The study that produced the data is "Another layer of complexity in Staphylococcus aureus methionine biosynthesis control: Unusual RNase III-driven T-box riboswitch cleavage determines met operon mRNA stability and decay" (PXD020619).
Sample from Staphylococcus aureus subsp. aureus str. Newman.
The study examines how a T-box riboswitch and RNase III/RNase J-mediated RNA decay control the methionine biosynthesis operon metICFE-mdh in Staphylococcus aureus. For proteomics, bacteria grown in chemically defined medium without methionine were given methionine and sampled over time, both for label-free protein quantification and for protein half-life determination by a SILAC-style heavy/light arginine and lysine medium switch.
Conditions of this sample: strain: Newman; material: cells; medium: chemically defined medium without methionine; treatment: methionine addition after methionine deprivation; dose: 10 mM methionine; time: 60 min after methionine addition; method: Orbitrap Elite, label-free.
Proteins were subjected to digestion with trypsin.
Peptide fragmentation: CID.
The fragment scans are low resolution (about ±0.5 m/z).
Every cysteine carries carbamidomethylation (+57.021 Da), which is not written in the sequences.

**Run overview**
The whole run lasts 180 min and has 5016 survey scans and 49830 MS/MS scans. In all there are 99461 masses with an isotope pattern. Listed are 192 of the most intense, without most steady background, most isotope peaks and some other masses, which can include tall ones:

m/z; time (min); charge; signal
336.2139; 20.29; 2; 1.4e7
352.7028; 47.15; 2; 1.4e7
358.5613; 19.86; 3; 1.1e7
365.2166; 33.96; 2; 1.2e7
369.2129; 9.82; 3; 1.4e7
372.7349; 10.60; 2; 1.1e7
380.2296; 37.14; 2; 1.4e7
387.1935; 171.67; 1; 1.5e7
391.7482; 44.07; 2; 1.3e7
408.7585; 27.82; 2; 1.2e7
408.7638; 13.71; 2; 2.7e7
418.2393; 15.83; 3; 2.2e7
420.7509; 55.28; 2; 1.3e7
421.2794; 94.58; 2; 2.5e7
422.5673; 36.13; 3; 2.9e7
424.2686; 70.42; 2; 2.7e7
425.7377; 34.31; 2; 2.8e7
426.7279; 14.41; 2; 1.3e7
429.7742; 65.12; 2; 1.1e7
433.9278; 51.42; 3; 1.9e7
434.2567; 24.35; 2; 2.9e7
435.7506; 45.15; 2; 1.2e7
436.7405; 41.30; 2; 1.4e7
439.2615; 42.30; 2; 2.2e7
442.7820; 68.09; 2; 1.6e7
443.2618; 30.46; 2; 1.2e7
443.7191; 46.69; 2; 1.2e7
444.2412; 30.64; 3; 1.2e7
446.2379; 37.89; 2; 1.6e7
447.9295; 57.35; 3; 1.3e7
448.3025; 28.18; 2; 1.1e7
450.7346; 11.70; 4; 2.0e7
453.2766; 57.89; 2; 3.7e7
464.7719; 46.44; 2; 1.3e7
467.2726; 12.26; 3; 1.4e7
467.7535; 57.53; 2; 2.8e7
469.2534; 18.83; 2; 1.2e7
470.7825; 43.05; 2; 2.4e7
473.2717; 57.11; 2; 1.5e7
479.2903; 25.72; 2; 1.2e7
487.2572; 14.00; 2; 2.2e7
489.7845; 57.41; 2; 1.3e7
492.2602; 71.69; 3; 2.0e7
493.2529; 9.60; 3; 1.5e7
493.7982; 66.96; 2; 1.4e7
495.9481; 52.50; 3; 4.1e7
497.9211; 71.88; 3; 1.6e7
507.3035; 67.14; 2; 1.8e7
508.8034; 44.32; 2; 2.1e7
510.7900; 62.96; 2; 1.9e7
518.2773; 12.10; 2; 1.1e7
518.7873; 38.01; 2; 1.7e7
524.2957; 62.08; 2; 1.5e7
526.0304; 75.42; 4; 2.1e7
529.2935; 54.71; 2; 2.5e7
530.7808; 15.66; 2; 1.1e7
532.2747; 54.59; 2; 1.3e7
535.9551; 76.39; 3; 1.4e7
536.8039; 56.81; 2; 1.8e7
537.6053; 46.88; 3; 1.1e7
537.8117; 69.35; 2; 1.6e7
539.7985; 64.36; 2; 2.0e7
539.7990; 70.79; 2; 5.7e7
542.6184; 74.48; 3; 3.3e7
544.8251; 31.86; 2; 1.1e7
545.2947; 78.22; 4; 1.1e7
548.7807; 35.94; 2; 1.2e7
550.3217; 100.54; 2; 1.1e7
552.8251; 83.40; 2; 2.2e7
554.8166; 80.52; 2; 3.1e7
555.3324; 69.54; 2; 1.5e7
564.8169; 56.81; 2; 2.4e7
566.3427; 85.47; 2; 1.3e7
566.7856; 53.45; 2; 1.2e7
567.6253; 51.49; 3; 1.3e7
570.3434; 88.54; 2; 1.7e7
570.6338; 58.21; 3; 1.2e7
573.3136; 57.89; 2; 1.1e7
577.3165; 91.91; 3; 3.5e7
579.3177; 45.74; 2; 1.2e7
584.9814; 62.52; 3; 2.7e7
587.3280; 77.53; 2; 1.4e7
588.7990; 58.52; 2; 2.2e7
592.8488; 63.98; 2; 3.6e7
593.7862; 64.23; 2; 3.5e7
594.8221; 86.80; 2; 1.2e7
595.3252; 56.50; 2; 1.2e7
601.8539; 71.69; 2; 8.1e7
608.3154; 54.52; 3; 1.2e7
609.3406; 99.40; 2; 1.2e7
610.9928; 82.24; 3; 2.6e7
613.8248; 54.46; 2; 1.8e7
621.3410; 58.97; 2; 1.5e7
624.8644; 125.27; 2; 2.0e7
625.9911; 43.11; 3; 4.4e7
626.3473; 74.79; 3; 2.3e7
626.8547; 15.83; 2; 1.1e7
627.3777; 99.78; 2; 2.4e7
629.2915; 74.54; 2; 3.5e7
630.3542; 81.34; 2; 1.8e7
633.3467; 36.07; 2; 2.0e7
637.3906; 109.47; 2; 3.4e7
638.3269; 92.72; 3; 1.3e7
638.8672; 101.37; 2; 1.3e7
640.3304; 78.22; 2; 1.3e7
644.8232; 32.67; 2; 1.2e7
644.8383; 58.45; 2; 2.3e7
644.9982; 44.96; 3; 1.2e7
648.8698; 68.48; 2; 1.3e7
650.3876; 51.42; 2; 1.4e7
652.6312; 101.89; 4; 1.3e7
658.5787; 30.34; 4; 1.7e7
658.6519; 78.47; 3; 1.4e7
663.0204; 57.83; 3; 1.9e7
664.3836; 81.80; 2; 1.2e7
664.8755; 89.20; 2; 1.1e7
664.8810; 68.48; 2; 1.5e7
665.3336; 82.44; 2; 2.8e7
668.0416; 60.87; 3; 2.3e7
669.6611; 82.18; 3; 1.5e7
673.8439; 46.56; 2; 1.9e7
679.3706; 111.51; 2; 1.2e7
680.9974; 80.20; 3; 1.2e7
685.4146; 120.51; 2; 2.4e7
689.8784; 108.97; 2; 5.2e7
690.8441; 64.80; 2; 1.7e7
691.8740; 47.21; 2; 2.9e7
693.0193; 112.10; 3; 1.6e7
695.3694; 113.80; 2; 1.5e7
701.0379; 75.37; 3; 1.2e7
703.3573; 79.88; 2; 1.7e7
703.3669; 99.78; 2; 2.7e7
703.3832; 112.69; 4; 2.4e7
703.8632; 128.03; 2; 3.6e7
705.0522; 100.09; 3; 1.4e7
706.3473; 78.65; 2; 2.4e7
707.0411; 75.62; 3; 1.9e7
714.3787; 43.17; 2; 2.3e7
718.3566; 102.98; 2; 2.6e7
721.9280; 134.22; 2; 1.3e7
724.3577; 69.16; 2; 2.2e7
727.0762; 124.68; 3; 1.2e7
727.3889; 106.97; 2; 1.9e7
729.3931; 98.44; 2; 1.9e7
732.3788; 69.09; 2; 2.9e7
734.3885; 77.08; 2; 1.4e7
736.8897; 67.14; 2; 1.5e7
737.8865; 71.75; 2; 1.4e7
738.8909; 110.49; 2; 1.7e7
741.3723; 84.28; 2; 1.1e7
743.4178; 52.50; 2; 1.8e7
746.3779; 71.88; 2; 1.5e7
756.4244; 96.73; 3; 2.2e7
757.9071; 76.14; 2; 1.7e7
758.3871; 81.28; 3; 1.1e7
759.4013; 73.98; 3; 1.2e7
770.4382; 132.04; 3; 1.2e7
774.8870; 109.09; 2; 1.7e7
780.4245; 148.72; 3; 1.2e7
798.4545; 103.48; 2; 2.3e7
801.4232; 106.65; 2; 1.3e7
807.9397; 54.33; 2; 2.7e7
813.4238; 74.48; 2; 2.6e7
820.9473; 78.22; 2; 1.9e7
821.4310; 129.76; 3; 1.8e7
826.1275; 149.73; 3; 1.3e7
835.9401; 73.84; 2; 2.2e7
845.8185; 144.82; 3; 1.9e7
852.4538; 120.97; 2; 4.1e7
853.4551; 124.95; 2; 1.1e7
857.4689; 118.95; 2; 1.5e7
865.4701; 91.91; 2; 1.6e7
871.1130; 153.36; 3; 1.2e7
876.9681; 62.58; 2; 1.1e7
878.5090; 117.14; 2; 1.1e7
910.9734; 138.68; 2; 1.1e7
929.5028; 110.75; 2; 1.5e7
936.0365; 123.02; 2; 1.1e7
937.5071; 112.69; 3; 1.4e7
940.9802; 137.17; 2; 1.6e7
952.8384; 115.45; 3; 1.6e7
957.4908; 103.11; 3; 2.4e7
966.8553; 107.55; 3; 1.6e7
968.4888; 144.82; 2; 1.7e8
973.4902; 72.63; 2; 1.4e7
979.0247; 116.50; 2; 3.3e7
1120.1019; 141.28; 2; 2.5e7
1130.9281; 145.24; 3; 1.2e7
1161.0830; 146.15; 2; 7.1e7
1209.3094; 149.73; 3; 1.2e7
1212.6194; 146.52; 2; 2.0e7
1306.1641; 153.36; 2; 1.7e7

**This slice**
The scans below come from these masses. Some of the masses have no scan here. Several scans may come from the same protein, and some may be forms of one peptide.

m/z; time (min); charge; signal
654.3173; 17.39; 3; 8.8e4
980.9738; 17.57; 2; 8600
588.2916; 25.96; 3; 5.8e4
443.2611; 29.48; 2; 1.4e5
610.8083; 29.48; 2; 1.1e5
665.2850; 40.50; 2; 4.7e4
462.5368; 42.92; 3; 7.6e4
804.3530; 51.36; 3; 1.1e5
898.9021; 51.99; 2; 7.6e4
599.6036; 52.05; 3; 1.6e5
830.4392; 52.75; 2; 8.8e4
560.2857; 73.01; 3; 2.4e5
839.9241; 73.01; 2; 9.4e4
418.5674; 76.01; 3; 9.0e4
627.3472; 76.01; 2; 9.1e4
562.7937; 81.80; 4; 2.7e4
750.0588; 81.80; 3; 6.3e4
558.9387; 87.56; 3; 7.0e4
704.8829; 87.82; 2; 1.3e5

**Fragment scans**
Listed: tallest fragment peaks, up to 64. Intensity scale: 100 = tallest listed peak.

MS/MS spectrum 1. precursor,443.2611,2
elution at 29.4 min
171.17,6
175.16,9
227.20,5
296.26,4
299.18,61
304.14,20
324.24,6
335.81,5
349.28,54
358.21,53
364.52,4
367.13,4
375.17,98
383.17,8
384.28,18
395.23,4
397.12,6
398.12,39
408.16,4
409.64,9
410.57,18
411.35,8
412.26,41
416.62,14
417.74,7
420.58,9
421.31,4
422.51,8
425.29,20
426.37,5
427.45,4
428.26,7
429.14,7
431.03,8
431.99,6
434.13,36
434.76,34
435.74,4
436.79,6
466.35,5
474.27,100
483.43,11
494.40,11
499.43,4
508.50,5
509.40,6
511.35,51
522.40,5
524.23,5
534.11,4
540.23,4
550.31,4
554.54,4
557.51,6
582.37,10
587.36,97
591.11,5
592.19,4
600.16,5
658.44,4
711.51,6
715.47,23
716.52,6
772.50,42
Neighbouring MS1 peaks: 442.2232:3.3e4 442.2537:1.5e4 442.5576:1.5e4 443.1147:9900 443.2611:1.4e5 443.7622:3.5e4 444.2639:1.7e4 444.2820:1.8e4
Potential peptides: {"IGQLVAER": 0.99}
Protein: Formate dehydrogenase (NWMN_0121, A0A0H3KDH5)
Explained peaks:
171.17  b2
175.16  y1
299.18  b3
304.14  y2
358.21  y6 2+ or y3-NH3
375.17  y3
384.28  a4
395.23  b4-NH3
412.26  b4
434.13  precursor-H2O 2+
474.27  y4
494.40  b5-NH3
511.35  b5
582.37  b6
587.36  y5
711.51  b7
715.47  y6
716.52  y6 M+1
772.50  y7

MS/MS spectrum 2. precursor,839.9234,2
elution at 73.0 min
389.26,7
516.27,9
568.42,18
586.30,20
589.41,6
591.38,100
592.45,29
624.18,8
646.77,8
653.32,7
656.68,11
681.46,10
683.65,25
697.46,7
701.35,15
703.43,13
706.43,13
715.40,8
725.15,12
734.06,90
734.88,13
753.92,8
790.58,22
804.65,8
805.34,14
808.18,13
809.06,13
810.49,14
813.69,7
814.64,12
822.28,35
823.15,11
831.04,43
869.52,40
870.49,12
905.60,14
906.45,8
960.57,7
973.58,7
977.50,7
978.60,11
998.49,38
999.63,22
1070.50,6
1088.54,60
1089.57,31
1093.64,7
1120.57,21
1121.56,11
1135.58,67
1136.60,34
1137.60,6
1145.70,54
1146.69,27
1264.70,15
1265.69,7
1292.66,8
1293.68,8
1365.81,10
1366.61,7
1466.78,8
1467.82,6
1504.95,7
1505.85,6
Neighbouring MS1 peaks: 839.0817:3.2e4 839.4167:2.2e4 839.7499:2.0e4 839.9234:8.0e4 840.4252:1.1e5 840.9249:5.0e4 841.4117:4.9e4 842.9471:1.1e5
Potential peptides: {"VITTEHEYDFGIVR": 0.99}
Protein: 8-oxo-dGTP diphosphatase (NWMN_2387, A0A0H3KAH9)
Explained peaks:
516.27  a5
568.42  y9 2+
591.38  y5
592.45  y5 M+1
653.32  a6
681.46  b6
683.65  y11 2+
703.43  b12 2+
706.43  y6
734.06  y12 2+
790.58  y13 2+
810.49  b7
831.04  precursor-H2O 2+
869.52  y7
870.49  y7 M+1
973.58  b8
998.49  y8
999.63  y8 M+1
1070.50  b9-H2O
1088.54  b9
1089.57  b9 M+1
1135.58  y9
1136.60  y9 M+1
1264.70  y10
1265.69  y10 M+1
1292.66  b11
1293.68  b11 M+1
1365.81  y11
1466.78  y12
1467.82  y12 M+1
1504.95  b13
1505.85  b13 M+1

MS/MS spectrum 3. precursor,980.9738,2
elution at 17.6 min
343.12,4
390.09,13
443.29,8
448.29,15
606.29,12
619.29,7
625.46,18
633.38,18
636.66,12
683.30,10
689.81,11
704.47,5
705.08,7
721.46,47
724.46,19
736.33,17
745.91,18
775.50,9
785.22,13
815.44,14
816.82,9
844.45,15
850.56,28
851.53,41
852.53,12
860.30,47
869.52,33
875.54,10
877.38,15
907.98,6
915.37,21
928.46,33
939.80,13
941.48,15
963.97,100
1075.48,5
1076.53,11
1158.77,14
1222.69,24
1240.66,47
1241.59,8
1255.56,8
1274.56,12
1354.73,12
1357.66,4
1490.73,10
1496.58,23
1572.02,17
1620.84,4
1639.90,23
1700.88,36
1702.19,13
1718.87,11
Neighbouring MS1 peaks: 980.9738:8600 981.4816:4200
Potential peptides: {"NKVEHIENQYTSQENK": 0.99}
Protein: Cell-division initiation protein (divIC, A0A0H3K6E6)
Explained peaks:
443.29  a4
704.47  b6-NH3
721.46  b6
745.91  y12 2+
850.56  b7
860.30  y14 2+
869.52  y7
907.98  b15 2+
1075.48  b9-NH3
1222.69  y10-H2O
1240.66  y10
1241.59  y10 M+1
1255.56  b10
1490.73  y12
1700.88  b14
1718.87  y14

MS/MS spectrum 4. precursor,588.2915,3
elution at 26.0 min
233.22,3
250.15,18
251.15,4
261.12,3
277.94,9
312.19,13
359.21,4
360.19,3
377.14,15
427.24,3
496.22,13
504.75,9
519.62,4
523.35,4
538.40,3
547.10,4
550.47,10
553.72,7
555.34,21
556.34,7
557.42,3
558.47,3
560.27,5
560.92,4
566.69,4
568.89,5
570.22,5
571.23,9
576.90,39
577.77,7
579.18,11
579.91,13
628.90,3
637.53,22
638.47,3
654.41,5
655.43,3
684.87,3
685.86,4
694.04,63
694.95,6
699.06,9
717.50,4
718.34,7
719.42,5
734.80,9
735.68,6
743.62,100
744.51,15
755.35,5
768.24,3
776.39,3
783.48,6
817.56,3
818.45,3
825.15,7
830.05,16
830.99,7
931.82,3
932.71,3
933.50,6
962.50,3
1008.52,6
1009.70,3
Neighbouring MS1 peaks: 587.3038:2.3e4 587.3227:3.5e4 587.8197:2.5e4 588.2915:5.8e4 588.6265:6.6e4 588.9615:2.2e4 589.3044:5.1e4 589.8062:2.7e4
Potential peptides: {"NYVLHQPQEVQDHR": 0.99}
Protein: TPR domain protein (NWMN_0731, A0A0H3K6S9)
Explained peaks:
250.15  a2
261.12  b2-NH3
277.94  b2 or y4 2+
312.19  y2
359.21  b3-H2O
377.14  b3
427.24  y3
504.75  y8 2+
550.47  y13 3+
555.34  y4 or b9 2+
568.89  y9 2+
637.53  y10 2+
654.41  y5
694.04  y11 2+
743.62  y12 2+
755.35  b6
783.48  y6
825.15  y13 2+
1008.52  y8
1009.70  y8 M+1

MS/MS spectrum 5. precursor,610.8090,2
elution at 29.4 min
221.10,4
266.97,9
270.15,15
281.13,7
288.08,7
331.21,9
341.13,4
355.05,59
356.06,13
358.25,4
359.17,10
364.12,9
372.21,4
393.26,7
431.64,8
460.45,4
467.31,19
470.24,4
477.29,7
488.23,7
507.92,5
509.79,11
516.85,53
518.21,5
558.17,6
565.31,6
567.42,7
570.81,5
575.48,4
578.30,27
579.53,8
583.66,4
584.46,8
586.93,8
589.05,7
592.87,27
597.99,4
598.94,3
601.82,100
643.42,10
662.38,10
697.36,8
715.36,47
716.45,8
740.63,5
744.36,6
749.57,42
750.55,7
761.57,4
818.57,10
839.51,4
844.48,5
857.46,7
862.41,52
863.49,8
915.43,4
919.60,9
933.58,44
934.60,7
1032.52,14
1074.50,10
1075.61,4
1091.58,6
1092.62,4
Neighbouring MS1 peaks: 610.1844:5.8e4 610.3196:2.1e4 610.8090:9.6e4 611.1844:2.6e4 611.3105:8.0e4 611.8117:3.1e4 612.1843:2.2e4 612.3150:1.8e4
Potential peptides: {"STVAFHTLGCK": 0.99}
Protein: Threonylcarbamoyladenosine tRNA methylthiotransferase MtaB (NWMN_1479, A0A0H3K8E8)
Explained peaks:
270.15  b3-H2O
288.08  b3
331.21  a4
341.13  b4-H2O
358.25  y6 2+
359.17  b4
364.12  y3
467.31  y8 2+
477.29  y4
488.23  b5-H2O
516.85  y9 2+
567.42  y10 2+
578.30  y5
601.82  precursor-H2O 2+
643.42  b6
697.36  y6-H2O
715.36  y6
744.36  b7
839.51  b8-H2O
844.48  y7-H2O
857.46  b8
862.41  y7
863.49  y7 M+1
915.43  y8-H2O
933.58  y8
934.60  y8 M+1
1032.52  y9
1074.50  b10
1075.61  b10 M+1

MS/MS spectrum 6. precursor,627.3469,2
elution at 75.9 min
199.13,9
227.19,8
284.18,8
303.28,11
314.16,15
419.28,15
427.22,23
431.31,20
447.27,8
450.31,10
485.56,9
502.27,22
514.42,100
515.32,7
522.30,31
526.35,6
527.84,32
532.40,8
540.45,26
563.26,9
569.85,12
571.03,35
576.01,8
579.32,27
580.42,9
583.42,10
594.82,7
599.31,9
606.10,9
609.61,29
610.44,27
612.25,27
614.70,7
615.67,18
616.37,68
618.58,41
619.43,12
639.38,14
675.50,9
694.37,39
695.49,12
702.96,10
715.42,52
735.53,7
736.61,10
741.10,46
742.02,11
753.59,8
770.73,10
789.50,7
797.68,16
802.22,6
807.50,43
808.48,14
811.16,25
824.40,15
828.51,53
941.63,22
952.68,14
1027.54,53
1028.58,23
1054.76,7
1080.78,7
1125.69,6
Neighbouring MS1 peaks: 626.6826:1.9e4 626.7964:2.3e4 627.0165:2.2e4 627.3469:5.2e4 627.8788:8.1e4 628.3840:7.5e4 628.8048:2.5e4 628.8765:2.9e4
Potential peptides: {"LLGYIDEFRK": 0.99}
Protein: Threonylcarbamoyladenosine tRNA methylthiotransferase MtaB (NWMN_1479, A0A0H3K8E8)
Explained peaks:
199.13  a2
227.19  b2
284.18  b3
303.28  y2
419.28  a4
447.27  b4
450.31  y3
514.42  y8 2+
571.03  y9 2+
579.32  y4
580.42  y4 M+1
618.58  precursor-H2O 2+
675.50  b6
694.37  y5
695.49  y5 M+1
789.50  y6-H2O
807.50  y6
808.48  y6 M+1
1027.54  y8
1028.58  y8 M+1

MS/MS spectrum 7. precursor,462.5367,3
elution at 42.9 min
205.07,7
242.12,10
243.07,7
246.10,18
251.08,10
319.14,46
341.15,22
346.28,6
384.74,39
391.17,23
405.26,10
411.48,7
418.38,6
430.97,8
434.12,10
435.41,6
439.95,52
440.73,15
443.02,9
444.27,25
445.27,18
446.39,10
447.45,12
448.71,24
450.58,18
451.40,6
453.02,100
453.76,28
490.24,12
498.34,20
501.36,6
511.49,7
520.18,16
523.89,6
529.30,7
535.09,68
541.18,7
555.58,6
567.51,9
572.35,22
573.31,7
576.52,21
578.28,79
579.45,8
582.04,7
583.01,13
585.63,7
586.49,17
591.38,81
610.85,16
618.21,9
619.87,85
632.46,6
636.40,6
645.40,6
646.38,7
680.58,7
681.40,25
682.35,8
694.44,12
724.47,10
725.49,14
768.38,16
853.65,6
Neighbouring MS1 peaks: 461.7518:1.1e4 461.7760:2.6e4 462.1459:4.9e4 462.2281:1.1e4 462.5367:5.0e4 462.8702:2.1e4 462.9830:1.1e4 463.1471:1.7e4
Potential peptides: no reliable match

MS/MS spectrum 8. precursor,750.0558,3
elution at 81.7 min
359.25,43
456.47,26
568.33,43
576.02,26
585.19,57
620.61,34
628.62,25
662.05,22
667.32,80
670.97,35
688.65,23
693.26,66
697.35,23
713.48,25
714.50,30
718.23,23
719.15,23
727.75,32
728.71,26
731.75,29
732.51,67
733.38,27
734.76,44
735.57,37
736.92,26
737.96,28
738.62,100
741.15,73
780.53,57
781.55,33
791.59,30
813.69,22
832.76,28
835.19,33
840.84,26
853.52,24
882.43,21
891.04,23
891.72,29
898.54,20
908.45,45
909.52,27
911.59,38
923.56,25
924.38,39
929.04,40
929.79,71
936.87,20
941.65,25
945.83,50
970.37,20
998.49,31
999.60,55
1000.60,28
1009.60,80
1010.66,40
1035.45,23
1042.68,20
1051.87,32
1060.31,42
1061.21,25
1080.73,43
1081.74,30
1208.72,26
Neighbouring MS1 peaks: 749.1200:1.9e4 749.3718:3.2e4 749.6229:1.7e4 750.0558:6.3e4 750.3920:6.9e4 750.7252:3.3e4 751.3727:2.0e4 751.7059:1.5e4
Potential peptides: {"SRDPEKVVEQATQLVNSGYK": 0.99}
Protein: Threonylcarbamoyladenosine tRNA methylthiotransferase MtaB (NWMN_1479, A0A0H3K8E8)
Explained peaks:
359.25  b3
456.47  b8 2+
568.33  y5
576.02  b10-H2O 2+
585.19  b10 2+ or b5
620.61  b11 2+
662.05  b12-H2O 2+
667.32  y6
670.97  b12 2+
713.48  b6
719.15  y13 2+
734.76  b13 2+
780.53  y7
781.55  y7 M+1
791.59  b14 2+
832.76  y15 2+
908.45  y8
909.52  y8 M+1
911.59  b8
941.65  b17 2+
945.83  y17 2+
970.37  b18 2+
1009.60  y9
1010.66  y9 M+1
1042.68  b19-H2O 2+
1051.87  b19 2+
1080.73  y10
1081.74  y10 M+1
1208.72  y11

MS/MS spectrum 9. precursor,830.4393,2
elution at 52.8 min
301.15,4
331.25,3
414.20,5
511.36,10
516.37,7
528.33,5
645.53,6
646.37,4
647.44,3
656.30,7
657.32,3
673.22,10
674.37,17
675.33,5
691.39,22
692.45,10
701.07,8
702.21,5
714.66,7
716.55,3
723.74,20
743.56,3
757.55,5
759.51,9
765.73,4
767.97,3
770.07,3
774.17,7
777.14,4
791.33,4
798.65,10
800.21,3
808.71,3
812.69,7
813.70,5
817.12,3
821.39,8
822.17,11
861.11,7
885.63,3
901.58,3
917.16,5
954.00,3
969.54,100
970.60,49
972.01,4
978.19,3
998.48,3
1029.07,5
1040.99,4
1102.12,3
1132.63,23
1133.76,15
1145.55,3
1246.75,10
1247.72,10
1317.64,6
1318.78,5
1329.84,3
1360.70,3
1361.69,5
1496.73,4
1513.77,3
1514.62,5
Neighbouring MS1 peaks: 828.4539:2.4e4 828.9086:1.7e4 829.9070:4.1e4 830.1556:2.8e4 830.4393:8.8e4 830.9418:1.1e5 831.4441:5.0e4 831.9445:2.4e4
Potential peptides: {"ITQANYPLNEGQAIK": 0.99}
Protein: Threonylcarbamoyladenosine tRNA methylthiotransferase MtaB (NWMN_1479, A0A0H3K8E8)
Explained peaks:
331.25  y3
414.20  b4
511.36  b5-NH3
516.37  y5
528.33  b5
645.53  y6
673.22  b6-H2O
674.37  b6-NH3
675.33  b6-NH3 M+1
691.39  b6
692.45  b6 M+1
723.74  y13 2+
759.51  y7
774.17  y14 2+
901.58  b8
969.54  y9
970.60  y9 M+1
998.48  b9-NH3
1132.63  y10
1133.76  y10 M+1
1246.75  y11
1247.72  y11 M+1
1317.64  y12
1318.78  y12 M+1
1329.84  b12
1496.73  b14-NH3
1513.77  b14

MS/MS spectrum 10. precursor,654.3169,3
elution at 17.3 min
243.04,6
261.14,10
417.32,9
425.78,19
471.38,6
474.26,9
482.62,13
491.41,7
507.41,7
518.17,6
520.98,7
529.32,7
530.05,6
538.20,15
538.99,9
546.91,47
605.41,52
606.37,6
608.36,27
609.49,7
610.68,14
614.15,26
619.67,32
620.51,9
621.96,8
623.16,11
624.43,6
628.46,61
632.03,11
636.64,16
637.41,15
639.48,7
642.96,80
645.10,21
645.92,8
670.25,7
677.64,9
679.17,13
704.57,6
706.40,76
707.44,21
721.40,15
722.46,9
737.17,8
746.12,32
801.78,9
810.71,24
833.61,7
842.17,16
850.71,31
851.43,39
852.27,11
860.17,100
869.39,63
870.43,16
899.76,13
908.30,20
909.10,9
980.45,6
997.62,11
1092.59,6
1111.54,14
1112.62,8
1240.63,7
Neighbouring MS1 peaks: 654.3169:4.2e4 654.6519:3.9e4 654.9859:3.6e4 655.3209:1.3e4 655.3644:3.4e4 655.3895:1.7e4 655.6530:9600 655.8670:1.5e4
The same neutral mass as scan 3, at another charge and at about the same time. Shared peaks include scan 3's b6, b15 2+, y7, y10, y12 2+ and y14 2+.
Potential peptides: {"NKVEHIENQYTSQENK": 0.99}
Protein: Cell-division initiation protein (divIC, A0A0H3K6E6)
Explained peaks:
261.14  y2
425.78  b7 2+
471.38  b4
518.17  y4
546.91  b9 2+
605.41  y5
606.37  y5 M+1
608.36  b5
609.49  b5 M+1
628.46  b10 2+
677.64  y11 2+
679.17  b11 2+
706.40  y6
707.44  y6 M+1
721.40  b6
746.12  y12 2+
810.71  y13 2+
842.17  b14-H2O 2+
860.17  y14 2+
869.39  y7
870.43  y7 M+1
908.30  b15 2+
980.45  y8-NH3
997.62  y8
1092.59  b9
1111.54  y9
1112.62  y9 M+1
1240.63  y10

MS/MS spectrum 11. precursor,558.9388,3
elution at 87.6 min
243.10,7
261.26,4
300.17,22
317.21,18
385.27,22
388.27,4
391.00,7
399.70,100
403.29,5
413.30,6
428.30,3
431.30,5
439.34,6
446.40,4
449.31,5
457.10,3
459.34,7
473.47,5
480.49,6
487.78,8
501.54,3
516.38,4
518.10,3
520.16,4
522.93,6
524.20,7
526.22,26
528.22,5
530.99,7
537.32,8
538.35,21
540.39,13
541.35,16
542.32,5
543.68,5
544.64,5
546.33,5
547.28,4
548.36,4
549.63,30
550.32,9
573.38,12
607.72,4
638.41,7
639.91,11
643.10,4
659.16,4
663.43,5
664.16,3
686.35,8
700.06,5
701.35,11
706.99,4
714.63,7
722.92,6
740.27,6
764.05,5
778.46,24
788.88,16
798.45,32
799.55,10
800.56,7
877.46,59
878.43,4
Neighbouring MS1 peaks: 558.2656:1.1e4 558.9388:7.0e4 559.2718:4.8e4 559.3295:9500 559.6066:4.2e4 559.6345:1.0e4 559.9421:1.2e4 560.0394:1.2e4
Potential peptides: {"KYEELDVPYFTDR": 0.99}
Protein: Threonylcarbamoyladenosine tRNA methylthiotransferase MtaB (NWMN_1479, A0A0H3K8E8)
Explained peaks:
399.70  y6 2+
403.29  b3-H2O
439.34  b7 2+
449.31  y7 2+
487.78  b8 2+
538.35  y4
550.32  b4
663.43  b5
701.35  y5
778.46  b6
798.45  y6
799.55  y6 M+1
877.46  b7
878.43  b7 M+1

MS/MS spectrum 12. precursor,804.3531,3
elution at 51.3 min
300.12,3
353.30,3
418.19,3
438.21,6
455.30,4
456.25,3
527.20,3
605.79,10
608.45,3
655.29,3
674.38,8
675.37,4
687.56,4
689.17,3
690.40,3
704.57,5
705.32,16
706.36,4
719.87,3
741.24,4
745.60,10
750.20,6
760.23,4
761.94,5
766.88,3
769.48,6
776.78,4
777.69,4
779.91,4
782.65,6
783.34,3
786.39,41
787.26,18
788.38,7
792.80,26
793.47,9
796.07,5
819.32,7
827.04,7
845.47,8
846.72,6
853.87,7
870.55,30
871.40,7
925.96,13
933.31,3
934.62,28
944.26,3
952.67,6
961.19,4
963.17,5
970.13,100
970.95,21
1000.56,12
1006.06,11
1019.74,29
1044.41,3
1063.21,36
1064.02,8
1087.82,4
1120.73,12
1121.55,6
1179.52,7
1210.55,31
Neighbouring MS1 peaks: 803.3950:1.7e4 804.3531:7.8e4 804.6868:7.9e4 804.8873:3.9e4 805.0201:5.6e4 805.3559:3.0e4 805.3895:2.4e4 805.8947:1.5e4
Potential peptides: {"NKGVLDNGSM(+15.99)TVDMNNPTCGDR": 0.90}
Protein: Nitrogen fixation protein NifU homolog (nifU, A0A0H3K7P3)
Explained peaks:
300.12  b3
674.38  b13 2+
690.40  y12 2+
705.32  y6
706.36  y6 M+1
741.24  b7
819.32  y7
853.87  b16 2+
933.31  y8
1179.52  y10

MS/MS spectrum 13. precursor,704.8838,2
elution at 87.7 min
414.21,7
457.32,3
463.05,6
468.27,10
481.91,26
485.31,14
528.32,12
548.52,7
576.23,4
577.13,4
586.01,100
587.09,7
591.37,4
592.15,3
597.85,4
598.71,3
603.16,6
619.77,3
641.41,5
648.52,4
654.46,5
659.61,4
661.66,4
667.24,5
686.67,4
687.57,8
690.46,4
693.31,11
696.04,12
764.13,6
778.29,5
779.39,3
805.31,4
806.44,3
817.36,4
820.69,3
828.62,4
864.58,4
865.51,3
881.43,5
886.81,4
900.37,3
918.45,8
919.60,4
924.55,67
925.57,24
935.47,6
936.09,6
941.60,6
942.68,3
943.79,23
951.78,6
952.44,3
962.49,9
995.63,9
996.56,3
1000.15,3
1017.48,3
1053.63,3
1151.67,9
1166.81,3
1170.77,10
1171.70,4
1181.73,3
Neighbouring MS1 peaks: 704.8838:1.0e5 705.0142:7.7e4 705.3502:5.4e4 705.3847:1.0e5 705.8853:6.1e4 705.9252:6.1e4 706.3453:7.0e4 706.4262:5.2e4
Potential peptides: {"LNWAPADIPAVNK": 0.95}
Protein: 8-oxo-dGTP diphosphatase (NWMN_2387, A0A0H3KAH9)
Explained peaks:
457.32  a4
468.27  b4-NH3
485.31  b4
528.32  y5
591.37  y11 2+
641.41  y6
696.04  precursor-H2O 2+
881.43  b8
924.55  y9
925.57  y9 M+1
995.63  y10
996.56  y10 M+1
1181.73  y11

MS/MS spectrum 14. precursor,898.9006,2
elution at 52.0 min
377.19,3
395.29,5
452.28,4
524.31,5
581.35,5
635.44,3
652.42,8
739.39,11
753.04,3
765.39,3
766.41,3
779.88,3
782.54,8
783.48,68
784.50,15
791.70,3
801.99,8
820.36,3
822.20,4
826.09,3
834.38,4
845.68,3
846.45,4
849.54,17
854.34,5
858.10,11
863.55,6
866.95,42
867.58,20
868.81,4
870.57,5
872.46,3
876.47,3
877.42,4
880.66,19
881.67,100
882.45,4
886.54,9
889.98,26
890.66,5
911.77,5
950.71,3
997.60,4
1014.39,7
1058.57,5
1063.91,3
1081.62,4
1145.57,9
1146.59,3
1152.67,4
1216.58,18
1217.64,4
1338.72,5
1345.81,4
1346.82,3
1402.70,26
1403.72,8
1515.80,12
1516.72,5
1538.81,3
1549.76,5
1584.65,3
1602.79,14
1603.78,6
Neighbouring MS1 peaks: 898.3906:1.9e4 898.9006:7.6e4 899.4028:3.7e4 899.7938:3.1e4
Potential peptides: {"GHSLGEAMQM(+15.99)SQEFTK": 0.99}
Protein: Nitrogen fixation protein NifU homolog (nifU, A0A0H3K7P3)
Explained peaks:
452.28  b5
524.31  y4
581.35  b6
635.44  y5-NH3
739.39  y6
765.39  b8-H2O
783.48  b8
784.50  b8 M+1
801.99  y14 2+
870.57  y15 2+
886.54  y7
889.98  precursor-H2O 2+
997.60  y8-NH3
1058.57  b10
1145.57  y9 or b11
1216.58  y10
1217.64  y10 M+1
1345.81  y11
1346.82  y11 M+1
1402.70  y12 or b13
1515.80  y13
1516.72  y13 M+1
1549.76  b14
1602.79  y14
1603.78  y14 M+1

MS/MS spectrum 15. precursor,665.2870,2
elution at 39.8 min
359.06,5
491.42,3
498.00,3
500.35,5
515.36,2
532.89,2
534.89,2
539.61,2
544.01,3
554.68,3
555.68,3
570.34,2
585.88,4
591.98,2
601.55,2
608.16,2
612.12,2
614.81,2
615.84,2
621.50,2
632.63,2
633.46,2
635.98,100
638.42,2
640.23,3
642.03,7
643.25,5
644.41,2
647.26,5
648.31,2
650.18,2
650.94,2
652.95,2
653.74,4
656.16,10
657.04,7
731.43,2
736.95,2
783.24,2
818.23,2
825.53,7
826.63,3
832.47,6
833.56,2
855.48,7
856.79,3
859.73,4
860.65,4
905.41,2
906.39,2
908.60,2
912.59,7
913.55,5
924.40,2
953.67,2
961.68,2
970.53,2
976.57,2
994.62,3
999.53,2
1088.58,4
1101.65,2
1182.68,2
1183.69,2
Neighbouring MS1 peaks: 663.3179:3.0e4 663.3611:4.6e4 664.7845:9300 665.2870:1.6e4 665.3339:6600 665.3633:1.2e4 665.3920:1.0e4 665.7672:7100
Potential peptides: unassigned

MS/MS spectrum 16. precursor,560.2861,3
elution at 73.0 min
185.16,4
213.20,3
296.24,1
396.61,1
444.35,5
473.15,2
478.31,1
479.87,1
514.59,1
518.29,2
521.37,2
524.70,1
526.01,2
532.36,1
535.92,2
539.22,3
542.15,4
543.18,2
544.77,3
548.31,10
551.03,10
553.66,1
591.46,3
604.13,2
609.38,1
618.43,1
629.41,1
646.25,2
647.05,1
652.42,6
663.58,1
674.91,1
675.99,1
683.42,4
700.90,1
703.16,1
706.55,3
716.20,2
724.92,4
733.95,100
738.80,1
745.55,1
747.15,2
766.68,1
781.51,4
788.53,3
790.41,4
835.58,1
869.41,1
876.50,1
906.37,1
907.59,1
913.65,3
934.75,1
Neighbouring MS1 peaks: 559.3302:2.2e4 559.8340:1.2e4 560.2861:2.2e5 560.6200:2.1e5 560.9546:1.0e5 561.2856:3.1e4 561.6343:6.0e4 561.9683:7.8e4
Same neutral mass as scan 2, at another charge and at about the same time. The peaks in common include that scan's y5, y6, y11 2+, y12 2+ and y13 2+.
Potential peptides: {"VITTEHEYDFGIVR": 0.99}
Protein: 8-oxo-dGTP diphosphatase (NWMN_2387, A0A0H3KAH9)
Explained peaks:
185.16  a2
213.20  b2
444.35  y4
535.92  b9-H2O 2+
544.77  b9 2+
591.46  y5
683.42  y11 2+
706.55  y6
724.92  y12-H2O 2+
733.95  y12 2+
781.51  y13-H2O 2+
790.41  y13 2+

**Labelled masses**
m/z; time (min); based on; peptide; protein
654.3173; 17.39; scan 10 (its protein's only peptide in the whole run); NKVEHIENQYTSQENK; divIC (rests on one peptide)
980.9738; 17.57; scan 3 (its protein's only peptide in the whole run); NKVEHIENQYTSQENK; divIC (rests on one peptide)
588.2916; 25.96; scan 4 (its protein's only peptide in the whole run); NYVLHQPQEVQDHR; TPR domain protein (A0A0H3K6S9) (rests on one peptide)
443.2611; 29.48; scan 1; IGQLVAER; Formate dehydrogenase (A0A0H3KDH5)
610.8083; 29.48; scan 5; STVAFHTLGCK; Threonylcarbamoyladenosine tRNA methylthiotransferase MtaB (A0A0H3K8E8)
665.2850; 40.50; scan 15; unknown; -
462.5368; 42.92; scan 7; unknown; -
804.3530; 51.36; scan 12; NKGVLDNGSM(+15.99)TVDMNNPTCGDR; nifU
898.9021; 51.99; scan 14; GHSLGEAMQM(+15.99)SQEFTK; nifU
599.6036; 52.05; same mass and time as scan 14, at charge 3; GHSLGEAMQM(+15.99)SQEFTK; nifU
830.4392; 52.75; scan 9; ITQANYPLNEGQAIK; Threonylcarbamoyladenosine tRNA methylthiotransferase MtaB (A0A0H3K8E8)
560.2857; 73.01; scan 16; VITTEHEYDFGIVR; 8-oxo-dGTP diphosphatase (A0A0H3KAH9)
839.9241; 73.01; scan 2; VITTEHEYDFGIVR; 8-oxo-dGTP diphosphatase (A0A0H3KAH9)
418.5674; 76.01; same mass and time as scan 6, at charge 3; LLGYIDEFRK; Threonylcarbamoyladenosine tRNA methylthiotransferase MtaB (A0A0H3K8E8)
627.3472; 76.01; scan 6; LLGYIDEFRK; Threonylcarbamoyladenosine tRNA methylthiotransferase MtaB (A0A0H3K8E8)
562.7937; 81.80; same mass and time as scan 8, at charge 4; SRDPEKVVEQATQLVNSGYK; Threonylcarbamoyladenosine tRNA methylthiotransferase MtaB (A0A0H3K8E8)
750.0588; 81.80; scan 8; SRDPEKVVEQATQLVNSGYK; Threonylcarbamoyladenosine tRNA methylthiotransferase MtaB (A0A0H3K8E8)
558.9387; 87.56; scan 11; KYEELDVPYFTDR; Threonylcarbamoyladenosine tRNA methylthiotransferase MtaB (A0A0H3K8E8)
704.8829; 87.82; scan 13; LNWAPADIPAVNK; 8-oxo-dGTP diphosphatase (A0A0H3KAH9)

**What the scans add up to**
- Scans 2, 13 and 16: 2 peptides of 8-oxo-dGTP diphosphatase (NWMN_2387, A0A0H3KAH9). These scans cover residues 68-81 and 113-125 of its 130 residues.
- Scans 5, 6, 8, 9 and 11: 5 peptides of Threonylcarbamoyladenosine tRNA methylthiotransferase MtaB (NWMN_1479, A0A0H3K8E8). These scans cover residues 2-12, 105-114, 130-142, 171-190 and 419-433 of its 448 residues.
- Scans 12 and 14: 2 peptides of Nitrogen fixation protein NifU homolog (nifU, A0A0H3K7P3). These scans cover residues 23-44 and 82-97 of its 154 residues.